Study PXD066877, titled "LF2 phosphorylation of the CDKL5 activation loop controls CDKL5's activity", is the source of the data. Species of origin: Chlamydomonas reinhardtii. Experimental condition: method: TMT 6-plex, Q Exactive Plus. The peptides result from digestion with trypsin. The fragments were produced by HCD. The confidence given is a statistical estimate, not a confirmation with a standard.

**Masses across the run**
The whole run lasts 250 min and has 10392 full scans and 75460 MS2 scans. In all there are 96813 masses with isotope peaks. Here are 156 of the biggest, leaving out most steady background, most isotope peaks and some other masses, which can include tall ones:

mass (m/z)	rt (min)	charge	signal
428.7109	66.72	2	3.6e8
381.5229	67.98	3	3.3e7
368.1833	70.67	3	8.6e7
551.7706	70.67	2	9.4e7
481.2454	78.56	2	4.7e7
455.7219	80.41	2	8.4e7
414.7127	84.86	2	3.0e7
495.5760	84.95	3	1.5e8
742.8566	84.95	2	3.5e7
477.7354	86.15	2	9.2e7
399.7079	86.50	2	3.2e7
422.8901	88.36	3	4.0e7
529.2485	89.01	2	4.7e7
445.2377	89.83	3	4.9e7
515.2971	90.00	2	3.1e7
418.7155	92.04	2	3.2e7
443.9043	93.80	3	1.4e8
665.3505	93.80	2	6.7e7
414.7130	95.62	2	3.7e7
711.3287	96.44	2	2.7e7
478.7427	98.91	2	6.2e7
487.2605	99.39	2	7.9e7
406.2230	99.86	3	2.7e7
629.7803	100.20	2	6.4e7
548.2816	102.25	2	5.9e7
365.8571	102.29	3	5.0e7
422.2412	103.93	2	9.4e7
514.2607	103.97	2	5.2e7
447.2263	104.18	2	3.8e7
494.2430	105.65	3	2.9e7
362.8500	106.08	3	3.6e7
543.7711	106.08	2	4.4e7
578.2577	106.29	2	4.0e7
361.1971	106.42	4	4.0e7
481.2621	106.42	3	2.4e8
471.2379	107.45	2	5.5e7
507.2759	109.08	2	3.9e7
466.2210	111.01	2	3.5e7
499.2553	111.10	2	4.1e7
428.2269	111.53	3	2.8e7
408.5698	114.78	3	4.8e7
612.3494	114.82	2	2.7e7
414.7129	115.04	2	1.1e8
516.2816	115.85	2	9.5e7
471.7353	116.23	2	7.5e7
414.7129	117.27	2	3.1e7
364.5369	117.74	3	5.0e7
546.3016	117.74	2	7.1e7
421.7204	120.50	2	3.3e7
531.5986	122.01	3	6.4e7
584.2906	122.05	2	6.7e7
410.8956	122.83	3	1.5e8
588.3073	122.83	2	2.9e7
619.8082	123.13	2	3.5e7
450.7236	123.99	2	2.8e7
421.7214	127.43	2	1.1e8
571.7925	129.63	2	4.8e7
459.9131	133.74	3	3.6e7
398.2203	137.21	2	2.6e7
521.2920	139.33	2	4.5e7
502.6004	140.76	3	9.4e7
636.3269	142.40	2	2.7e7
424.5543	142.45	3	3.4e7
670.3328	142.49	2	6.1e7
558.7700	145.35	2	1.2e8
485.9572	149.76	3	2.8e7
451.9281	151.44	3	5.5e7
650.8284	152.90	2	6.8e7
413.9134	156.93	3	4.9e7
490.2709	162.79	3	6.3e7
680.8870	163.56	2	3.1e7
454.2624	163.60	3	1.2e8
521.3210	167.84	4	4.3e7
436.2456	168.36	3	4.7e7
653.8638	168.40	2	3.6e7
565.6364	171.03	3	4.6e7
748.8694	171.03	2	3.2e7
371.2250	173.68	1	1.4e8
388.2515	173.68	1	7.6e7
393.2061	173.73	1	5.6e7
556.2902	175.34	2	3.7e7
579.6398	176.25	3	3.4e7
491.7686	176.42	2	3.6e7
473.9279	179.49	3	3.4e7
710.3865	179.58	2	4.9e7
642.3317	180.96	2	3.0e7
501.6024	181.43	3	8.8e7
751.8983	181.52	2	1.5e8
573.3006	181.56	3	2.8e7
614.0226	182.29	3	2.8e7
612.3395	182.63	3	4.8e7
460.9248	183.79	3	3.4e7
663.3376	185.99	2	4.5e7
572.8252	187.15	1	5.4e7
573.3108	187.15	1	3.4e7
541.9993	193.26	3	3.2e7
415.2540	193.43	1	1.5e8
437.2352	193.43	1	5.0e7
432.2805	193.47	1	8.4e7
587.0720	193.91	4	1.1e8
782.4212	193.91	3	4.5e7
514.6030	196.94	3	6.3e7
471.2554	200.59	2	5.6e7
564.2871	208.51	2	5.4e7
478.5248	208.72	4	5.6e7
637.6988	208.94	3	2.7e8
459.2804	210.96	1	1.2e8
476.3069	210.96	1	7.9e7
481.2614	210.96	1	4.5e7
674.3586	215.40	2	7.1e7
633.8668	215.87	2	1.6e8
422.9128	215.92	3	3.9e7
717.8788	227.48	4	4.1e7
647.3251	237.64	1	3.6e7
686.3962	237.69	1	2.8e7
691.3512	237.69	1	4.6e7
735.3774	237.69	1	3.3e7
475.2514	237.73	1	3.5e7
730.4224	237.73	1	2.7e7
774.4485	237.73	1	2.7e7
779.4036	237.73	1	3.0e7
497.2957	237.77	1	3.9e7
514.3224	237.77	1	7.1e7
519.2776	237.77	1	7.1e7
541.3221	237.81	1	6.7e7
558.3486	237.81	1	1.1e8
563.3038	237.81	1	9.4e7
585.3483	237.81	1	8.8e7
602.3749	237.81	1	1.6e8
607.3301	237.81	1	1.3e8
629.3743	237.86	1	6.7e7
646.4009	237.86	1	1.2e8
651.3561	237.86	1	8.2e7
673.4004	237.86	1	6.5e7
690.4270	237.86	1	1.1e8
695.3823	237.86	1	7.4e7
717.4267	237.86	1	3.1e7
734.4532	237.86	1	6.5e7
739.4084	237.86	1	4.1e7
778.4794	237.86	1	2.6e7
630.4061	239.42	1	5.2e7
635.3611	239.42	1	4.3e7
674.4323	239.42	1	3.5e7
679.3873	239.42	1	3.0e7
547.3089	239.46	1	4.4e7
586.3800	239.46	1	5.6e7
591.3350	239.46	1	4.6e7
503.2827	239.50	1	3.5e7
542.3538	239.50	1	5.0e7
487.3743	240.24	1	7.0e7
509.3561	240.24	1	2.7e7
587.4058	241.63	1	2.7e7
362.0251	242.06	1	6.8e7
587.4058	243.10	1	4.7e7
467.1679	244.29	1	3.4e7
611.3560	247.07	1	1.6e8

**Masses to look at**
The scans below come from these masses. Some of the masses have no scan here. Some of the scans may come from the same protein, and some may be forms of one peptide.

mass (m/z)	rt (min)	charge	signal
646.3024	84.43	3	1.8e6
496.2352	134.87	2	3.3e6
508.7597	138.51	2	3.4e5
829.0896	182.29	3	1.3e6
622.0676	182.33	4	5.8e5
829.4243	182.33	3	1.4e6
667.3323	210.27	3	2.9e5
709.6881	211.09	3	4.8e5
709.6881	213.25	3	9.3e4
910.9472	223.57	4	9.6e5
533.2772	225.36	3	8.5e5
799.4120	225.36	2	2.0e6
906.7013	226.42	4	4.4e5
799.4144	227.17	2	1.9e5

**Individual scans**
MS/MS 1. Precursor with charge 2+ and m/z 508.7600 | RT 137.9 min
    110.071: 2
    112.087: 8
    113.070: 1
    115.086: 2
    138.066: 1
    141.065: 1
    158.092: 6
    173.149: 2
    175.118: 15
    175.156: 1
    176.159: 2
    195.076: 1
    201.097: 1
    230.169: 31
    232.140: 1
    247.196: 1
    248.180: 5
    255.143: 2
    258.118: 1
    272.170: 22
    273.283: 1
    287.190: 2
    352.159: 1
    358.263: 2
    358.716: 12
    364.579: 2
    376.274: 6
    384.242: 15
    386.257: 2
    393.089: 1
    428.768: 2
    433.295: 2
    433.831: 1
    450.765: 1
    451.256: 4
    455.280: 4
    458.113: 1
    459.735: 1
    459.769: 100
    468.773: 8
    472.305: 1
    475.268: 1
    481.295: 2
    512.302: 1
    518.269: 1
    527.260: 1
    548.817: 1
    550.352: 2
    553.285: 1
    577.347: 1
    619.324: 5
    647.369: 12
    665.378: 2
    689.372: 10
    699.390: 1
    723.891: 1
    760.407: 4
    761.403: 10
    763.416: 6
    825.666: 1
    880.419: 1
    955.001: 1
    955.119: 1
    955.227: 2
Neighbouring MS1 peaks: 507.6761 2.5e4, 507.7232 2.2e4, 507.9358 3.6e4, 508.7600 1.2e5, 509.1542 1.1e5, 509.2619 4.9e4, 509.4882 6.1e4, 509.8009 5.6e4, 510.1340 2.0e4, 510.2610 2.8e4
Peptide: [+229.1629]-GPPPS[+79.9663]PR
Estimated confidence: low
Peaks accounted for:
175.118 y1
272.170 y2
287.190 b1
384.242 b2
481.295 b3
158.092 y1-17
255.143 y2-17
647.369 b5-98
459.769 precursor-98^2+
112.087 imm(R-17)
230.169 intact tag

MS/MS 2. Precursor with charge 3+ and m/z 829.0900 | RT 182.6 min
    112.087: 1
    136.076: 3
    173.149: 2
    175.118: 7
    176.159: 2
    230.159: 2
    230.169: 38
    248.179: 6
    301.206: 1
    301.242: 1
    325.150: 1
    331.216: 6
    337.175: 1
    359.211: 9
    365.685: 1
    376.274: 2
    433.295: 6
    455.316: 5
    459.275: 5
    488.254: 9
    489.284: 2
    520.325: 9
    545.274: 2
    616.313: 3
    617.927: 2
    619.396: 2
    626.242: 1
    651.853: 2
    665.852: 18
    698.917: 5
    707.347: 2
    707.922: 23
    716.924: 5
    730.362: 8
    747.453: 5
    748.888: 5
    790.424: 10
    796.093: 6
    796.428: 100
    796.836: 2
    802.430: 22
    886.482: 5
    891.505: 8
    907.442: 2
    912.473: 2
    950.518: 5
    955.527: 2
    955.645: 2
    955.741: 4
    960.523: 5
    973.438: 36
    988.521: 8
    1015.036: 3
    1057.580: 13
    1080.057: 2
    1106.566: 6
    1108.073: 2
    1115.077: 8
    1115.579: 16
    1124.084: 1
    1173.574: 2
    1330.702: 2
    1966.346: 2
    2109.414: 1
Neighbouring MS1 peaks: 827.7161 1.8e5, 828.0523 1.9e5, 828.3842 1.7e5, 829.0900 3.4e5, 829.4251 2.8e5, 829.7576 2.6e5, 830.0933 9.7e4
Peptide: [+229.1629]-EEGAGGGADK[+229.1629]PS[+79.9663]GSGAVSGK[+229.1629]
Estimated confidence: very high
Peaks accounted for:
376.274 y1
433.295 y2
520.325 y3
619.396 y4
747.453 y6
891.505 y8
359.211 b1
488.254 b2
545.274 b3
616.313 b4
973.438 b9
1330.702 b10
665.852 b10^2+
960.523 y9-98
1057.580 y10-98
707.922 y11-98^2+
886.482 y16-98^2+
950.518 y18-98^2+
1015.036 y19-98^2+
748.888 b12-98^2+
331.216 a1
796.428 precursor-98^3+
455.316 int(K[+229.1629]P)
230.169 intact tag

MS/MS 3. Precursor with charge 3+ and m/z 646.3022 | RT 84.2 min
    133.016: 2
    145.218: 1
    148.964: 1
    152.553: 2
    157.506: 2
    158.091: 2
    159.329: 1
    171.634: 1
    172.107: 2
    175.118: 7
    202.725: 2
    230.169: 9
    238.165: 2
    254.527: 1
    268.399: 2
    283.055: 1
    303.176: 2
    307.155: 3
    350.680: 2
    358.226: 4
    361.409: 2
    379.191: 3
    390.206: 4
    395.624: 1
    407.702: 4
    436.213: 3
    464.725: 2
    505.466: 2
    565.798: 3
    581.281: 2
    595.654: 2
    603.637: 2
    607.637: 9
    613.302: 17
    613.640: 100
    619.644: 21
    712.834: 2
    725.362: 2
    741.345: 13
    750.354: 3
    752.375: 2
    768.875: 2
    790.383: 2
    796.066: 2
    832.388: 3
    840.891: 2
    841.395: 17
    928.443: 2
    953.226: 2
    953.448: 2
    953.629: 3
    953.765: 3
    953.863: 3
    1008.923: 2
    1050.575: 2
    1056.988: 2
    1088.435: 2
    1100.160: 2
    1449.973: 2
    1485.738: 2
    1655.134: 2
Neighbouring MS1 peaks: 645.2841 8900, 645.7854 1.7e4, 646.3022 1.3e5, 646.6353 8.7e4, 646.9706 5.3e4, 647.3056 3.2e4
Peptide: [+229.1629]-QGGGGGGGGGGAARPGS[+79.9663]SAGR
Estimated confidence: high
Other candidates: [+229.1629]-QGGGGGGGGGGAARPGSS[+79.9663]AGR, very low
The fragments leave the site open.
Peaks accounted for (top candidate):
175.118 y1
303.176 y3
390.206 y4
358.226 b1
928.443 b11
158.091 y1-17
613.302 y7-98
307.155 y7-98^2+
712.834 y19-98^2+
741.345 y20-98^2+
725.362 b17-98^2+
768.875 b18-98^2+
613.640 precursor-98^3+
230.169 intact tag

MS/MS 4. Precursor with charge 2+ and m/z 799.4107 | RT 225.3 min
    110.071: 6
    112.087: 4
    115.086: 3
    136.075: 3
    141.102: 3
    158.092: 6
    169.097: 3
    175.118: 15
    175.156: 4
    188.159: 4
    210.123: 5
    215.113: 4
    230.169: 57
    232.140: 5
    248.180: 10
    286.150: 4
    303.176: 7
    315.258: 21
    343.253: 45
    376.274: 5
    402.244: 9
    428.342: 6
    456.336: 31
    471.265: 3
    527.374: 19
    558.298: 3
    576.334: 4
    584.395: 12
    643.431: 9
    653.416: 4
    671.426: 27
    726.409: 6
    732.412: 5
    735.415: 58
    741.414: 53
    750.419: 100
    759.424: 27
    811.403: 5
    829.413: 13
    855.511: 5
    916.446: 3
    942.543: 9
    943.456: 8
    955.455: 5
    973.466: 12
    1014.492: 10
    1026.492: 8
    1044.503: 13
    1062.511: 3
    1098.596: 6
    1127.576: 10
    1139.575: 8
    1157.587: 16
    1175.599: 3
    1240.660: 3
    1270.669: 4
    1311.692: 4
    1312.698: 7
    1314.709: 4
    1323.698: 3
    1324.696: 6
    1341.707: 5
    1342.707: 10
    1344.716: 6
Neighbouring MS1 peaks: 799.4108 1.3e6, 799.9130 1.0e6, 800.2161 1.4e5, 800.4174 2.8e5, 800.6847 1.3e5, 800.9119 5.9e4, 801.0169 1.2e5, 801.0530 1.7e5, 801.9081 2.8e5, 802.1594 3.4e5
Peptide: [+229.1629]-LLAGSPSSSS[+79.9663]VAGR
Estimated confidence: high
Other candidates: [+229.1629]-LLAGSPSSS[+79.9663]SVAGR, very low
The fragments leave the site open.
Peaks accounted for (top candidate):
175.118 y1
232.140 y2
303.176 y3
402.244 y4
343.253 b1
456.336 b2
527.374 b3
584.395 b4
671.426 b5
855.511 b7
942.543 b8
158.092 y1-17
215.113 y2-17
286.150 y3-17
471.265 y5-98
558.298 y6-98
829.413 y9-98
916.446 y10-98
973.466 y11-98
1044.503 y12-98
1157.587 y13-98
653.416 b5-18
1098.596 b10-98
315.258 a1
428.342 a2
643.431 a5
750.419 precursor-98^2+
112.087 imm(R-17)
230.169 intact tag

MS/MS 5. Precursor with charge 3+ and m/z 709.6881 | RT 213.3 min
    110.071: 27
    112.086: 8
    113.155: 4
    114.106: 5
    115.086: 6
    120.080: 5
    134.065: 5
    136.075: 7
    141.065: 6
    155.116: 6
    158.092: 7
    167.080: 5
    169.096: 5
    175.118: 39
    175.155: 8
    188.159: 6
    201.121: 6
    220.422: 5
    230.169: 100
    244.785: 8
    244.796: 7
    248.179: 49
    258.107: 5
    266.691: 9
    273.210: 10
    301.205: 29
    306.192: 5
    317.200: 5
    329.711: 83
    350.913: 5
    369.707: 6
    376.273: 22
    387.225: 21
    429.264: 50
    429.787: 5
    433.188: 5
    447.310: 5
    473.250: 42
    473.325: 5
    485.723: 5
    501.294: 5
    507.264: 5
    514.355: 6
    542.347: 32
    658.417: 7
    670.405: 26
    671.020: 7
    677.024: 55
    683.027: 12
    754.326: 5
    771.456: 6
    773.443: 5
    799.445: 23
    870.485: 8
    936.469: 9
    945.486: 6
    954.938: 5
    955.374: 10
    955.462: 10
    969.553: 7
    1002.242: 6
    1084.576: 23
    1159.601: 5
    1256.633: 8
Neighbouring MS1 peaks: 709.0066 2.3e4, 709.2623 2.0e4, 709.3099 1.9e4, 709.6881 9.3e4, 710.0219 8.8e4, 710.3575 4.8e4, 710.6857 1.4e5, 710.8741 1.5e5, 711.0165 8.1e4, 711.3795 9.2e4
Peptide: [+229.1629]-AQLQEAVDGDDGS[+79.9663]K[+229.1629]R
Estimated confidence: very high
Peaks accounted for:
175.118 y1
266.691 y2^2+
301.205 b1
429.264 b2
542.347 b3
670.405 b4
799.445 b5
870.485 b6
969.553 b7
1084.576 b8
1256.633 b10
158.092 y1-17
658.417 y4-98
329.711 y4-98^2+
773.443 y5-98
387.225 y5-98^2+
945.486 y7-98
473.250 y7-98^2+
273.210 a1
514.355 a3
771.456 a5
677.024 precursor-98^3+
258.107 int(QE)
112.086 imm(R-17)
230.169 intact tag

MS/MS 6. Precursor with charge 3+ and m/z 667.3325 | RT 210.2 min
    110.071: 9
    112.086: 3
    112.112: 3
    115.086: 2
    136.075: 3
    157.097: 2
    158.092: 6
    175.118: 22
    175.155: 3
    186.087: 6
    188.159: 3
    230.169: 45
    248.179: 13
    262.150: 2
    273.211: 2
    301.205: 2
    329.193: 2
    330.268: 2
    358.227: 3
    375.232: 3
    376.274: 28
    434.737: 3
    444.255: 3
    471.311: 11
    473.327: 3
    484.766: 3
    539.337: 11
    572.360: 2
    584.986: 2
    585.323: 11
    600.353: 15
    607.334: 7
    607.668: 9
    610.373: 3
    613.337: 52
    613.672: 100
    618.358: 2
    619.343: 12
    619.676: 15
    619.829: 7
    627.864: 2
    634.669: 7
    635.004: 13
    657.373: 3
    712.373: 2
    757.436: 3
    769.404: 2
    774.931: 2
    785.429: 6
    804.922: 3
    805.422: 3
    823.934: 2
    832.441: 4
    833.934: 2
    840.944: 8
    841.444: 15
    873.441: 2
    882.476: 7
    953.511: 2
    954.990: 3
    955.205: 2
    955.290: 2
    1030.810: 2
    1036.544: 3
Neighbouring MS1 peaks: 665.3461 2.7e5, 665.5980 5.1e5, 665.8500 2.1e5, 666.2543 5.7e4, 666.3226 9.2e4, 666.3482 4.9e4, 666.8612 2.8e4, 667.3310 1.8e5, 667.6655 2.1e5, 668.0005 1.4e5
Peptide: [+229.1629]-AGLEGQM[+15.9949]AGLRES[+79.9663]LSR
Estimated confidence: high
Peaks accounted for:
175.118 y1
262.150 y2
375.232 y3
301.205 b1
358.227 b2
471.311 b3
600.353 b4
657.373 b5
785.429 b6
158.092 y1-17
444.255 y4-98
273.211 a1
572.360 a4
757.436 a6
634.669 precursor-98^3+
112.086 imm(R-17)
230.169 intact tag
635.004 precursor-98^3+ isotope

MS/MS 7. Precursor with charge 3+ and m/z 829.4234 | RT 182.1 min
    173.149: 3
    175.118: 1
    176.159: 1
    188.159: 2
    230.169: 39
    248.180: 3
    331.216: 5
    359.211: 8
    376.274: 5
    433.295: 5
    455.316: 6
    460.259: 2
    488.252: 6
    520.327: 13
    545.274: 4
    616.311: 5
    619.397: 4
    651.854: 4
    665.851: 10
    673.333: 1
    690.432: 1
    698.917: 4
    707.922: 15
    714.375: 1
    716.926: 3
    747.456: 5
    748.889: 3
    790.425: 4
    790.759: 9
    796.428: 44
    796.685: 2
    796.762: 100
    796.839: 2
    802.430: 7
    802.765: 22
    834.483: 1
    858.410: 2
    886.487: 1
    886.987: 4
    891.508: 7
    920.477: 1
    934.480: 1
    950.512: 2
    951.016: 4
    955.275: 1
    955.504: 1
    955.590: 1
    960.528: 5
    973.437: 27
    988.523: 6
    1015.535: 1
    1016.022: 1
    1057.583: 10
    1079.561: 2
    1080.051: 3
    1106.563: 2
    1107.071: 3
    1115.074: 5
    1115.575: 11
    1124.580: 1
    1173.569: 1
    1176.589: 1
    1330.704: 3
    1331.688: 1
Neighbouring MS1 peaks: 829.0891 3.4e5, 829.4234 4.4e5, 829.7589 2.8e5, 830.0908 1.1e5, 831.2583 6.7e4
Peptide: [+229.1629]-EEGAGGGADK[+229.1629]PS[+79.9663]GSGAVSGK[+229.1629] isolated at M+1
Estimated confidence: very high
Peaks accounted for:
376.274 y1
433.295 y2
520.327 y3
619.397 y4
690.432 y5
747.456 y6
834.483 y7
891.508 y8
359.211 b1
488.252 b2
545.274 b3
616.311 b4
673.333 b5
858.410 b8
973.437 b9
1330.704 b10
665.851 b10^2+
714.375 b11^2+
960.528 y9-98
1057.583 y10-98
707.922 y11-98^2+
886.487 y16-98^2+
950.512 y18-98^2+
748.889 b12-98^2+
934.480 b17-98^2+
331.216 a1
460.259 a2
796.428 precursor-98^3+
455.316 int(K[+229.1629]P)
230.169 intact tag
796.762 precursor-98^3+ isotope
886.987 y16-98^2+ isotope
951.016 y18-98^2+ isotope

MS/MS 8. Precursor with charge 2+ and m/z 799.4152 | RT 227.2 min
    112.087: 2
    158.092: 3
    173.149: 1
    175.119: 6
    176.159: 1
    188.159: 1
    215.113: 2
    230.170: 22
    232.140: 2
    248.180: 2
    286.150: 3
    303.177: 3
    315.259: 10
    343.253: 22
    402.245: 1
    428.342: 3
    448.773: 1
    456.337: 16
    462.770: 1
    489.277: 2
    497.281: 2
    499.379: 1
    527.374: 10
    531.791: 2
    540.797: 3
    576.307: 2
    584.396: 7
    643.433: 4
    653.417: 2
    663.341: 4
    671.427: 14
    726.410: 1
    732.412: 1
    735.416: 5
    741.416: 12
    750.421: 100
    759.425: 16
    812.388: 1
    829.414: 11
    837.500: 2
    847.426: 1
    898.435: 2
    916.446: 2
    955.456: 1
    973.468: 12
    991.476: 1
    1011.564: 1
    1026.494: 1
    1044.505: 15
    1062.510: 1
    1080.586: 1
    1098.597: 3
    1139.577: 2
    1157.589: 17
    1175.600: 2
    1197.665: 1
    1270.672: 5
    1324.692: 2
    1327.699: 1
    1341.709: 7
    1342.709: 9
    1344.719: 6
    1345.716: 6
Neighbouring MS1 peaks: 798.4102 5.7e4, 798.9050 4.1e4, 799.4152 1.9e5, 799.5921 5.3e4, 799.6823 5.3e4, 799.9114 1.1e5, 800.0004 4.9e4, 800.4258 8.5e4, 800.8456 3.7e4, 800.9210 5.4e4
The same precursor as scan 4, but 2 min later. A modification may sit on another residue here, which would move the fragments between the two sites. Recurring here: scan 4's b2, b3, b4, b5, y1, y2, y3 and y4.
Peptide: [+229.1629]-LLAGSPS[+79.9663]SSSVAGR
Estimated confidence: moderate
Other candidates: [+229.1629]-LLAGS[+79.9663]PSSSSVAGR, very low
The fragments leave the site open.
Peaks accounted for (top candidate):
175.119 y1
232.140 y2
303.177 y3
402.245 y4
489.277 y5
576.307 y6
663.341 y7
343.253 b1
456.337 b2
527.374 b3
584.396 b4
671.427 b5
158.092 y1-17
215.113 y2-17
286.150 y3-17
829.414 y9-98
916.446 y10-98
973.468 y11-98
1044.505 y12-98
1157.589 y13-98
653.417 b5-18
837.500 b7-98
1011.564 b9-98
1098.597 b10-98
1197.665 b11-98
315.259 a1
428.342 a2
499.379 a3
643.433 a5
750.421 precursor-98^2+
112.087 imm(R-17)
230.170 intact tag

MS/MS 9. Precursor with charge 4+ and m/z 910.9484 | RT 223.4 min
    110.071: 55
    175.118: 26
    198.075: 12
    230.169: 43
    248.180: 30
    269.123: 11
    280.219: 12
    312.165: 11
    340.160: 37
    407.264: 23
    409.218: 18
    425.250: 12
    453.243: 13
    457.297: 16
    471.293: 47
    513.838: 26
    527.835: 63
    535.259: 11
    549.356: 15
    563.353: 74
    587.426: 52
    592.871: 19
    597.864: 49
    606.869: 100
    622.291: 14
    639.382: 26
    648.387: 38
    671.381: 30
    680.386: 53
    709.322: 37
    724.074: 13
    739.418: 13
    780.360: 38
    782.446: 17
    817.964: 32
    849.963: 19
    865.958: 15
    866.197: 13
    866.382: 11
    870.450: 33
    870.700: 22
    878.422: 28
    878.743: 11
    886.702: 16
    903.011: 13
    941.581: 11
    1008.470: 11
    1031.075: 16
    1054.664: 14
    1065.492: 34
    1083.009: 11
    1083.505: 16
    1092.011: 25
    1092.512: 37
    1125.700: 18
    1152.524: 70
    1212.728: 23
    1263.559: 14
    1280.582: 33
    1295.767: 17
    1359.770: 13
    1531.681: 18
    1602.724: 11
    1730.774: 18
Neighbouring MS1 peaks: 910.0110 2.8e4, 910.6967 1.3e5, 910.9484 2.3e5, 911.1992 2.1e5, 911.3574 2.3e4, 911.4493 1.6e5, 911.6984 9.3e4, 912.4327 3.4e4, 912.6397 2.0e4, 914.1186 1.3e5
Peptide: [+229.1629]-K[+229.1629]PEQLASM[+15.9949]PGGGAIGAAGGHQSGVEASSGS[+79.9663]FSR isolated at M+1
Estimated confidence: high
Other candidates: [+229.1629]-K[+229.1629]PEQLASM[+15.9949]PGGGAIGAAGGHQSGVEASS[+79.9663]GSFSR isolated at M+1, very low; [+229.1629]-K[+229.1629]PEQLASM[+15.9949]PGGGAIGAAGGHQSGVEASSGSFS[+79.9663]R isolated at M+1, very low
The fragments leave the site open.
Peaks accounted for (top candidate):
175.118 y1
409.218 y3
587.426 b1
407.264 b3^2+
941.581 b4
471.293 b4^2+
1054.664 b5
527.835 b5^2+
1125.700 b6
563.353 b6^2+
1212.728 b7
606.869 b7^2+
1359.770 b8
680.386 b8^2+
849.963 b13^2+
535.259 y5-98
622.291 y6-98
709.322 y7-98
780.360 y8-98
1008.470 y10-98
1065.492 y11-98
1152.524 y12-98
1280.582 y13-98
1531.681 y16-98
1602.724 y17-98
1730.774 y19-98
1092.011 y25-98^2+
597.864 b7-18^2+
1295.767 b8-64
671.381 b8-18^2+
269.123 int(PGGG)
340.160 int(PGGGA)
453.243 int(PGGGAI)
110.071 imm(H)
230.169 intact tag
1092.512 y25-98^2+ isotope

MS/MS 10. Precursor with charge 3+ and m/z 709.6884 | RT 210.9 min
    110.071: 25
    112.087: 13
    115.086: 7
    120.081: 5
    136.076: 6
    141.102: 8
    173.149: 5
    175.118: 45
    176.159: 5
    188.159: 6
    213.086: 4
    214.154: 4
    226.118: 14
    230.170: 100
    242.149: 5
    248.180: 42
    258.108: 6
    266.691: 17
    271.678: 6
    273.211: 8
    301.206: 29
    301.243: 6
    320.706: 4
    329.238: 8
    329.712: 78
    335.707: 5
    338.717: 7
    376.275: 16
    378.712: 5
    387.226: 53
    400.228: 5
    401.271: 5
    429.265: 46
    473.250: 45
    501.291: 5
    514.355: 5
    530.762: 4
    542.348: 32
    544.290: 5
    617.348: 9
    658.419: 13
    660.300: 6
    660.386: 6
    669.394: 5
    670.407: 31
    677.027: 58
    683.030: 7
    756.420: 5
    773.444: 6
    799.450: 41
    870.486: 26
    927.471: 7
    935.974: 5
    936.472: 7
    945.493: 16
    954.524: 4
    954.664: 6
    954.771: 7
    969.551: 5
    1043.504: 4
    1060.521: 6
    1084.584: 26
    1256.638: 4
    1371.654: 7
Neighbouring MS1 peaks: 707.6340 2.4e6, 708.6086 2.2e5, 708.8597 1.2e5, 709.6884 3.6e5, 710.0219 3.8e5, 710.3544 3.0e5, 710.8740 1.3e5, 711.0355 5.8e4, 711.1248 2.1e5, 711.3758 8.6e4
The same precursor as scan 5, but 2 min earlier. The peaks in common include scan 5's b4, b5, b6, b7, b8, b10, y1 and y2^2+.
Peptide: [+229.1629]-AQLQEAVDGDDGS[+79.9663]K[+229.1629]R
Estimated confidence: very high
Peaks accounted for:
175.118 y1
266.691 y2^2+
301.206 b1
429.265 b2
542.348 b3
670.407 b4
799.450 b5
870.486 b6
969.551 b7
1084.584 b8
1256.638 b10
1371.654 b11
658.419 y4-98
329.712 y4-98^2+
773.444 y5-98
387.226 y5-98^2+
945.493 y7-98
473.250 y7-98^2+
1060.521 y8-98
530.762 y8-98^2+
273.211 a1
401.271 a2
514.355 a3
677.027 precursor-98^3+
214.154 int(QL-28)
242.149 int(QL)
258.108 int(QE)
112.087 imm(R-17)
230.170 intact tag

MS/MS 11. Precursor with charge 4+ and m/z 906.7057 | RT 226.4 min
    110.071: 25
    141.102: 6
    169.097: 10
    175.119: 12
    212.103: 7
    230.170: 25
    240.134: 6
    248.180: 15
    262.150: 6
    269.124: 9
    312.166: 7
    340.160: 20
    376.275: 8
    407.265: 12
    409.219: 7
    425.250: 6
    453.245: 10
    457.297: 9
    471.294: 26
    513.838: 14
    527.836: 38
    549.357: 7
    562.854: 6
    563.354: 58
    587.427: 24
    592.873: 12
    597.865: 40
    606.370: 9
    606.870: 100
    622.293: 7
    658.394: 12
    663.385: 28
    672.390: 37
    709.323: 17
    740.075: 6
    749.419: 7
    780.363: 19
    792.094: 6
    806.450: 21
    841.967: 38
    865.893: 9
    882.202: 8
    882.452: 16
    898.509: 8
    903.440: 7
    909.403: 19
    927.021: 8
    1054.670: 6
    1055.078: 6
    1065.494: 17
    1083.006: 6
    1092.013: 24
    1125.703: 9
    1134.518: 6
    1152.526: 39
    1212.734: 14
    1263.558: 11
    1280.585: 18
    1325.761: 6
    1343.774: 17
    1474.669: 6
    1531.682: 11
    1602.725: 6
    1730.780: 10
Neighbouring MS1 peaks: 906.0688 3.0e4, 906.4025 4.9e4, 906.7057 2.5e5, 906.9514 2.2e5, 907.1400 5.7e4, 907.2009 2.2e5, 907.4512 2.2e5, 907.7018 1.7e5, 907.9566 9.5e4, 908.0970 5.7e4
Peptide: [+229.1629]-K[+229.1629]PEQLASMPGGGAIGAAGGHQSGVEASSGS[+79.9663]FSR
Estimated confidence: low
Other candidates: [+229.1629]-K[+229.1629]PEQLASMPGGGAIGAAGGHQSGVEASS[+79.9663]GSFSR, very low; [+229.1629]-K[+229.1629]PEQLASMPGGGAIGAAGGHQSGVEAS[+79.9663]SGSFSR, very low
The fragments leave the site open.
Peaks accounted for (top candidate):
175.119 y1
262.150 y2
409.219 y3
587.427 b1
407.265 b3^2+
471.294 b4^2+
1054.670 b5
527.836 b5^2+
1125.703 b6
563.354 b6^2+
1212.734 b7
606.870 b7^2+
1343.774 b8
672.390 b8^2+
806.450 b12^2+
841.967 b13^2+
898.509 b14^2+
927.021 b15^2+
1055.078 b19^2+
792.094 b21^3+
622.293 y6-98
709.323 y7-98
780.363 y8-98
909.403 y9-98
1065.494 y11-98
1152.526 y12-98
1280.585 y13-98
1474.669 y15-98
1531.682 y16-98
1602.725 y17-98
1730.780 y19-98
865.893 y19-98^2+
1092.013 y25-98^2+
597.865 b7-18^2+
1325.761 b8-18
663.385 b8-18^2+
882.202 precursor-98^4+
212.103 int(PGG)
269.124 int(PGGG)
340.160 int(PGGGA)
453.245 int(PGGGAI)
110.071 imm(H)
230.170 intact tag
882.452 precursor-98^4+ isotope

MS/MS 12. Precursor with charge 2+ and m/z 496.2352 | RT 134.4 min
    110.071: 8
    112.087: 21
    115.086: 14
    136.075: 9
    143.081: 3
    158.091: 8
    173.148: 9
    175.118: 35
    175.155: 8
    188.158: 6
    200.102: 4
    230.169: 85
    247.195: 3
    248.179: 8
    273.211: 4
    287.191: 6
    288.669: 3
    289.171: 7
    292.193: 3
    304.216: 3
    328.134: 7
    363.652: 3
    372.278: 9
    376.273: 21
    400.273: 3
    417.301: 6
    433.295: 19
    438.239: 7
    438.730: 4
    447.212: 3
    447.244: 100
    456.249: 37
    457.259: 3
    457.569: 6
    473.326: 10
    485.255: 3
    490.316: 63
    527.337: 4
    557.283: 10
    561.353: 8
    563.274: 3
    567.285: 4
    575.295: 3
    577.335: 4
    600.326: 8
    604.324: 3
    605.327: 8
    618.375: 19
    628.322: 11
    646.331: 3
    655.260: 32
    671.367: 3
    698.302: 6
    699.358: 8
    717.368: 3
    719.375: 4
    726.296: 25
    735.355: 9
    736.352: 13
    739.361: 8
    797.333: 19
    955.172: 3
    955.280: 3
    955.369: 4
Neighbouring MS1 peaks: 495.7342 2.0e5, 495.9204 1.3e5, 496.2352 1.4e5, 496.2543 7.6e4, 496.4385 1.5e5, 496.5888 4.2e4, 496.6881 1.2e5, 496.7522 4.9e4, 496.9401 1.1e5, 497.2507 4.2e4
Peptide: [+42.0106]-MTAADERR
Estimated confidence: low
Peaks accounted for:
175.118 y1
575.295 y4
646.331 y5
717.368 y6
158.091 y1-17
557.283 y4-18
628.322 y5-18
699.358 y6-18
328.134 b3-18
112.087 imm(R-17)

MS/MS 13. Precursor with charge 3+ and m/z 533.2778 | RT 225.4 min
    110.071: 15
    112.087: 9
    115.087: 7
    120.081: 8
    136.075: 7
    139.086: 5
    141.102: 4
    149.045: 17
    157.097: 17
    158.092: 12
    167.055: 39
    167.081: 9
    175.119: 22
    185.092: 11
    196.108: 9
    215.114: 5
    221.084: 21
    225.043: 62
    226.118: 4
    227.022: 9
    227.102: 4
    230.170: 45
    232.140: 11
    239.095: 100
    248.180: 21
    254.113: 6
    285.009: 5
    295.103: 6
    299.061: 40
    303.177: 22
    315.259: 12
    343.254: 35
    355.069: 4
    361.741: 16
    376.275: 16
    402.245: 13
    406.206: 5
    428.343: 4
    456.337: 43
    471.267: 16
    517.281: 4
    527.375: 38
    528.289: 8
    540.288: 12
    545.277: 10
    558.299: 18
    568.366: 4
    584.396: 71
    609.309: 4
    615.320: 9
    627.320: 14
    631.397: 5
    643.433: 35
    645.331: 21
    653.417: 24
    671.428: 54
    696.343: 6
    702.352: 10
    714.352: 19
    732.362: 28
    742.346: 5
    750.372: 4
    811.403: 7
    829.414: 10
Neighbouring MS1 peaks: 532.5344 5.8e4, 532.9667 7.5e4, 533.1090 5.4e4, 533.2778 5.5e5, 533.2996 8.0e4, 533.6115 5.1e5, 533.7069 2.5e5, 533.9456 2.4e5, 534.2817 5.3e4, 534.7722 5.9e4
The same neutral mass as scan 4, in a different charge state and at about the same time. Recurring here: scan 4's b2, b3, b4, b5, y1, y2, y3 and y4.
Peptide: [+229.1629]-LLAGSPSSSS[+79.9663]VAGR
Estimated confidence: high
Other candidates: [+229.1629]-LLAGSPSSS[+79.9663]SVAGR, very low
The fragments leave the site open.
Peaks accounted for (top candidate):
175.119 y1
232.140 y2
303.177 y3
402.245 y4
343.254 b1
456.337 b2
527.375 b3
584.396 b4
671.428 b5
158.092 y1-17
215.114 y2-17
471.267 y5-98
558.299 y6-98
645.331 y7-98
732.362 y8-98
829.414 y9-98
653.417 b5-18
315.259 a1
428.343 a2
643.433 a5
157.097 int(SP-28)
167.081 int(SP-18)
185.092 int(SP)
112.087 imm(R-17)
230.170 intact tag

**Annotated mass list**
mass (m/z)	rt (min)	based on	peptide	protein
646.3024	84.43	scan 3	[+229.1629]-QGGGGGGGGGGAARPGS[+79.9663]SAGR (site uncertain)	FLA10
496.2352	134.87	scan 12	[+42.0106]-MTAADERR (only a guess)	Uncharacterized protein (A0A2K3CN18), if the peptide is right
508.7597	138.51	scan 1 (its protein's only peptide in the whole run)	[+229.1629]-GPPPS[+79.9663]PR (only a guess)	Endonuclease/exonuclease/phosphatase domain-containing protein (A0A2K3D511), if the peptide is right (rests on one peptide)
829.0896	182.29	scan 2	[+229.1629]-EEGAGGGADK[+229.1629]PS[+79.9663]GSGAVSGK[+229.1629]	Cilia- and flagella-associated protein 43 (A0A2K3CWA0)
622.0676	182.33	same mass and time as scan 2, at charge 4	[+229.1629]-EEGAGGGADK[+229.1629]PS[+79.9663]GSGAVSGK[+229.1629]	Cilia- and flagella-associated protein 43 (A0A2K3CWA0)
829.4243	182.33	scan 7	[+229.1629]-EEGAGGGADK[+229.1629]PS[+79.9663]GSGAVSGK[+229.1629] isolated at M+1	Cilia- and flagella-associated protein 43 (A0A2K3CWA0)
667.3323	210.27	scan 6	[+229.1629]-AGLEGQM[+15.9949]AGLRES[+79.9663]LSR	Uncharacterized protein (A0A2K3CN18)
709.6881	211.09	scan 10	[+229.1629]-AQLQEAVDGDDGS[+79.9663]K[+229.1629]R	Uncharacterized protein (A0A2K3D506)
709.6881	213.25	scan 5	[+229.1629]-AQLQEAVDGDDGS[+79.9663]K[+229.1629]R	Uncharacterized protein (A0A2K3D506)
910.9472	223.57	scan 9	[+229.1629]-K[+229.1629]PEQLASM[+15.9949]PGGGAIGAAGGHQSGVEASSGS[+79.9663]FSR isolated at M+1 (site uncertain)	Cilia- and flagella-associated protein 43 (A0A2K3CWA0)
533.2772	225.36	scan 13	[+229.1629]-LLAGSPSSSS[+79.9663]VAGR (site uncertain)	Cilia- and flagella-associated protein 43 (A0A2K3CWA0)
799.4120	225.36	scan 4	[+229.1629]-LLAGSPSSSS[+79.9663]VAGR (site uncertain)	Cilia- and flagella-associated protein 43 (A0A2K3CWA0)
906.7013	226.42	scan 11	[+229.1629]-K[+229.1629]PEQLASMPGGGAIGAAGGHQSGVEASSGS[+79.9663]FSR (site uncertain)	Cilia- and flagella-associated protein 43 (A0A2K3CWA0)
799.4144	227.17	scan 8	[+229.1629]-LLAGSPS[+79.9663]SSSVAGR (site uncertain)	Cilia- and flagella-associated protein 43 (A0A2K3CWA0)

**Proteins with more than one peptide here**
- Scans 2, 4, 7, 8, 9, 11 and 13: 3 peptides of Cilia- and flagella-associated protein 43 (CHLRE_16g691440v5, A0A2K3CWA0). These scans cover residues 96-115, 1444-1476 and 1936-1949 of its 1950 residues.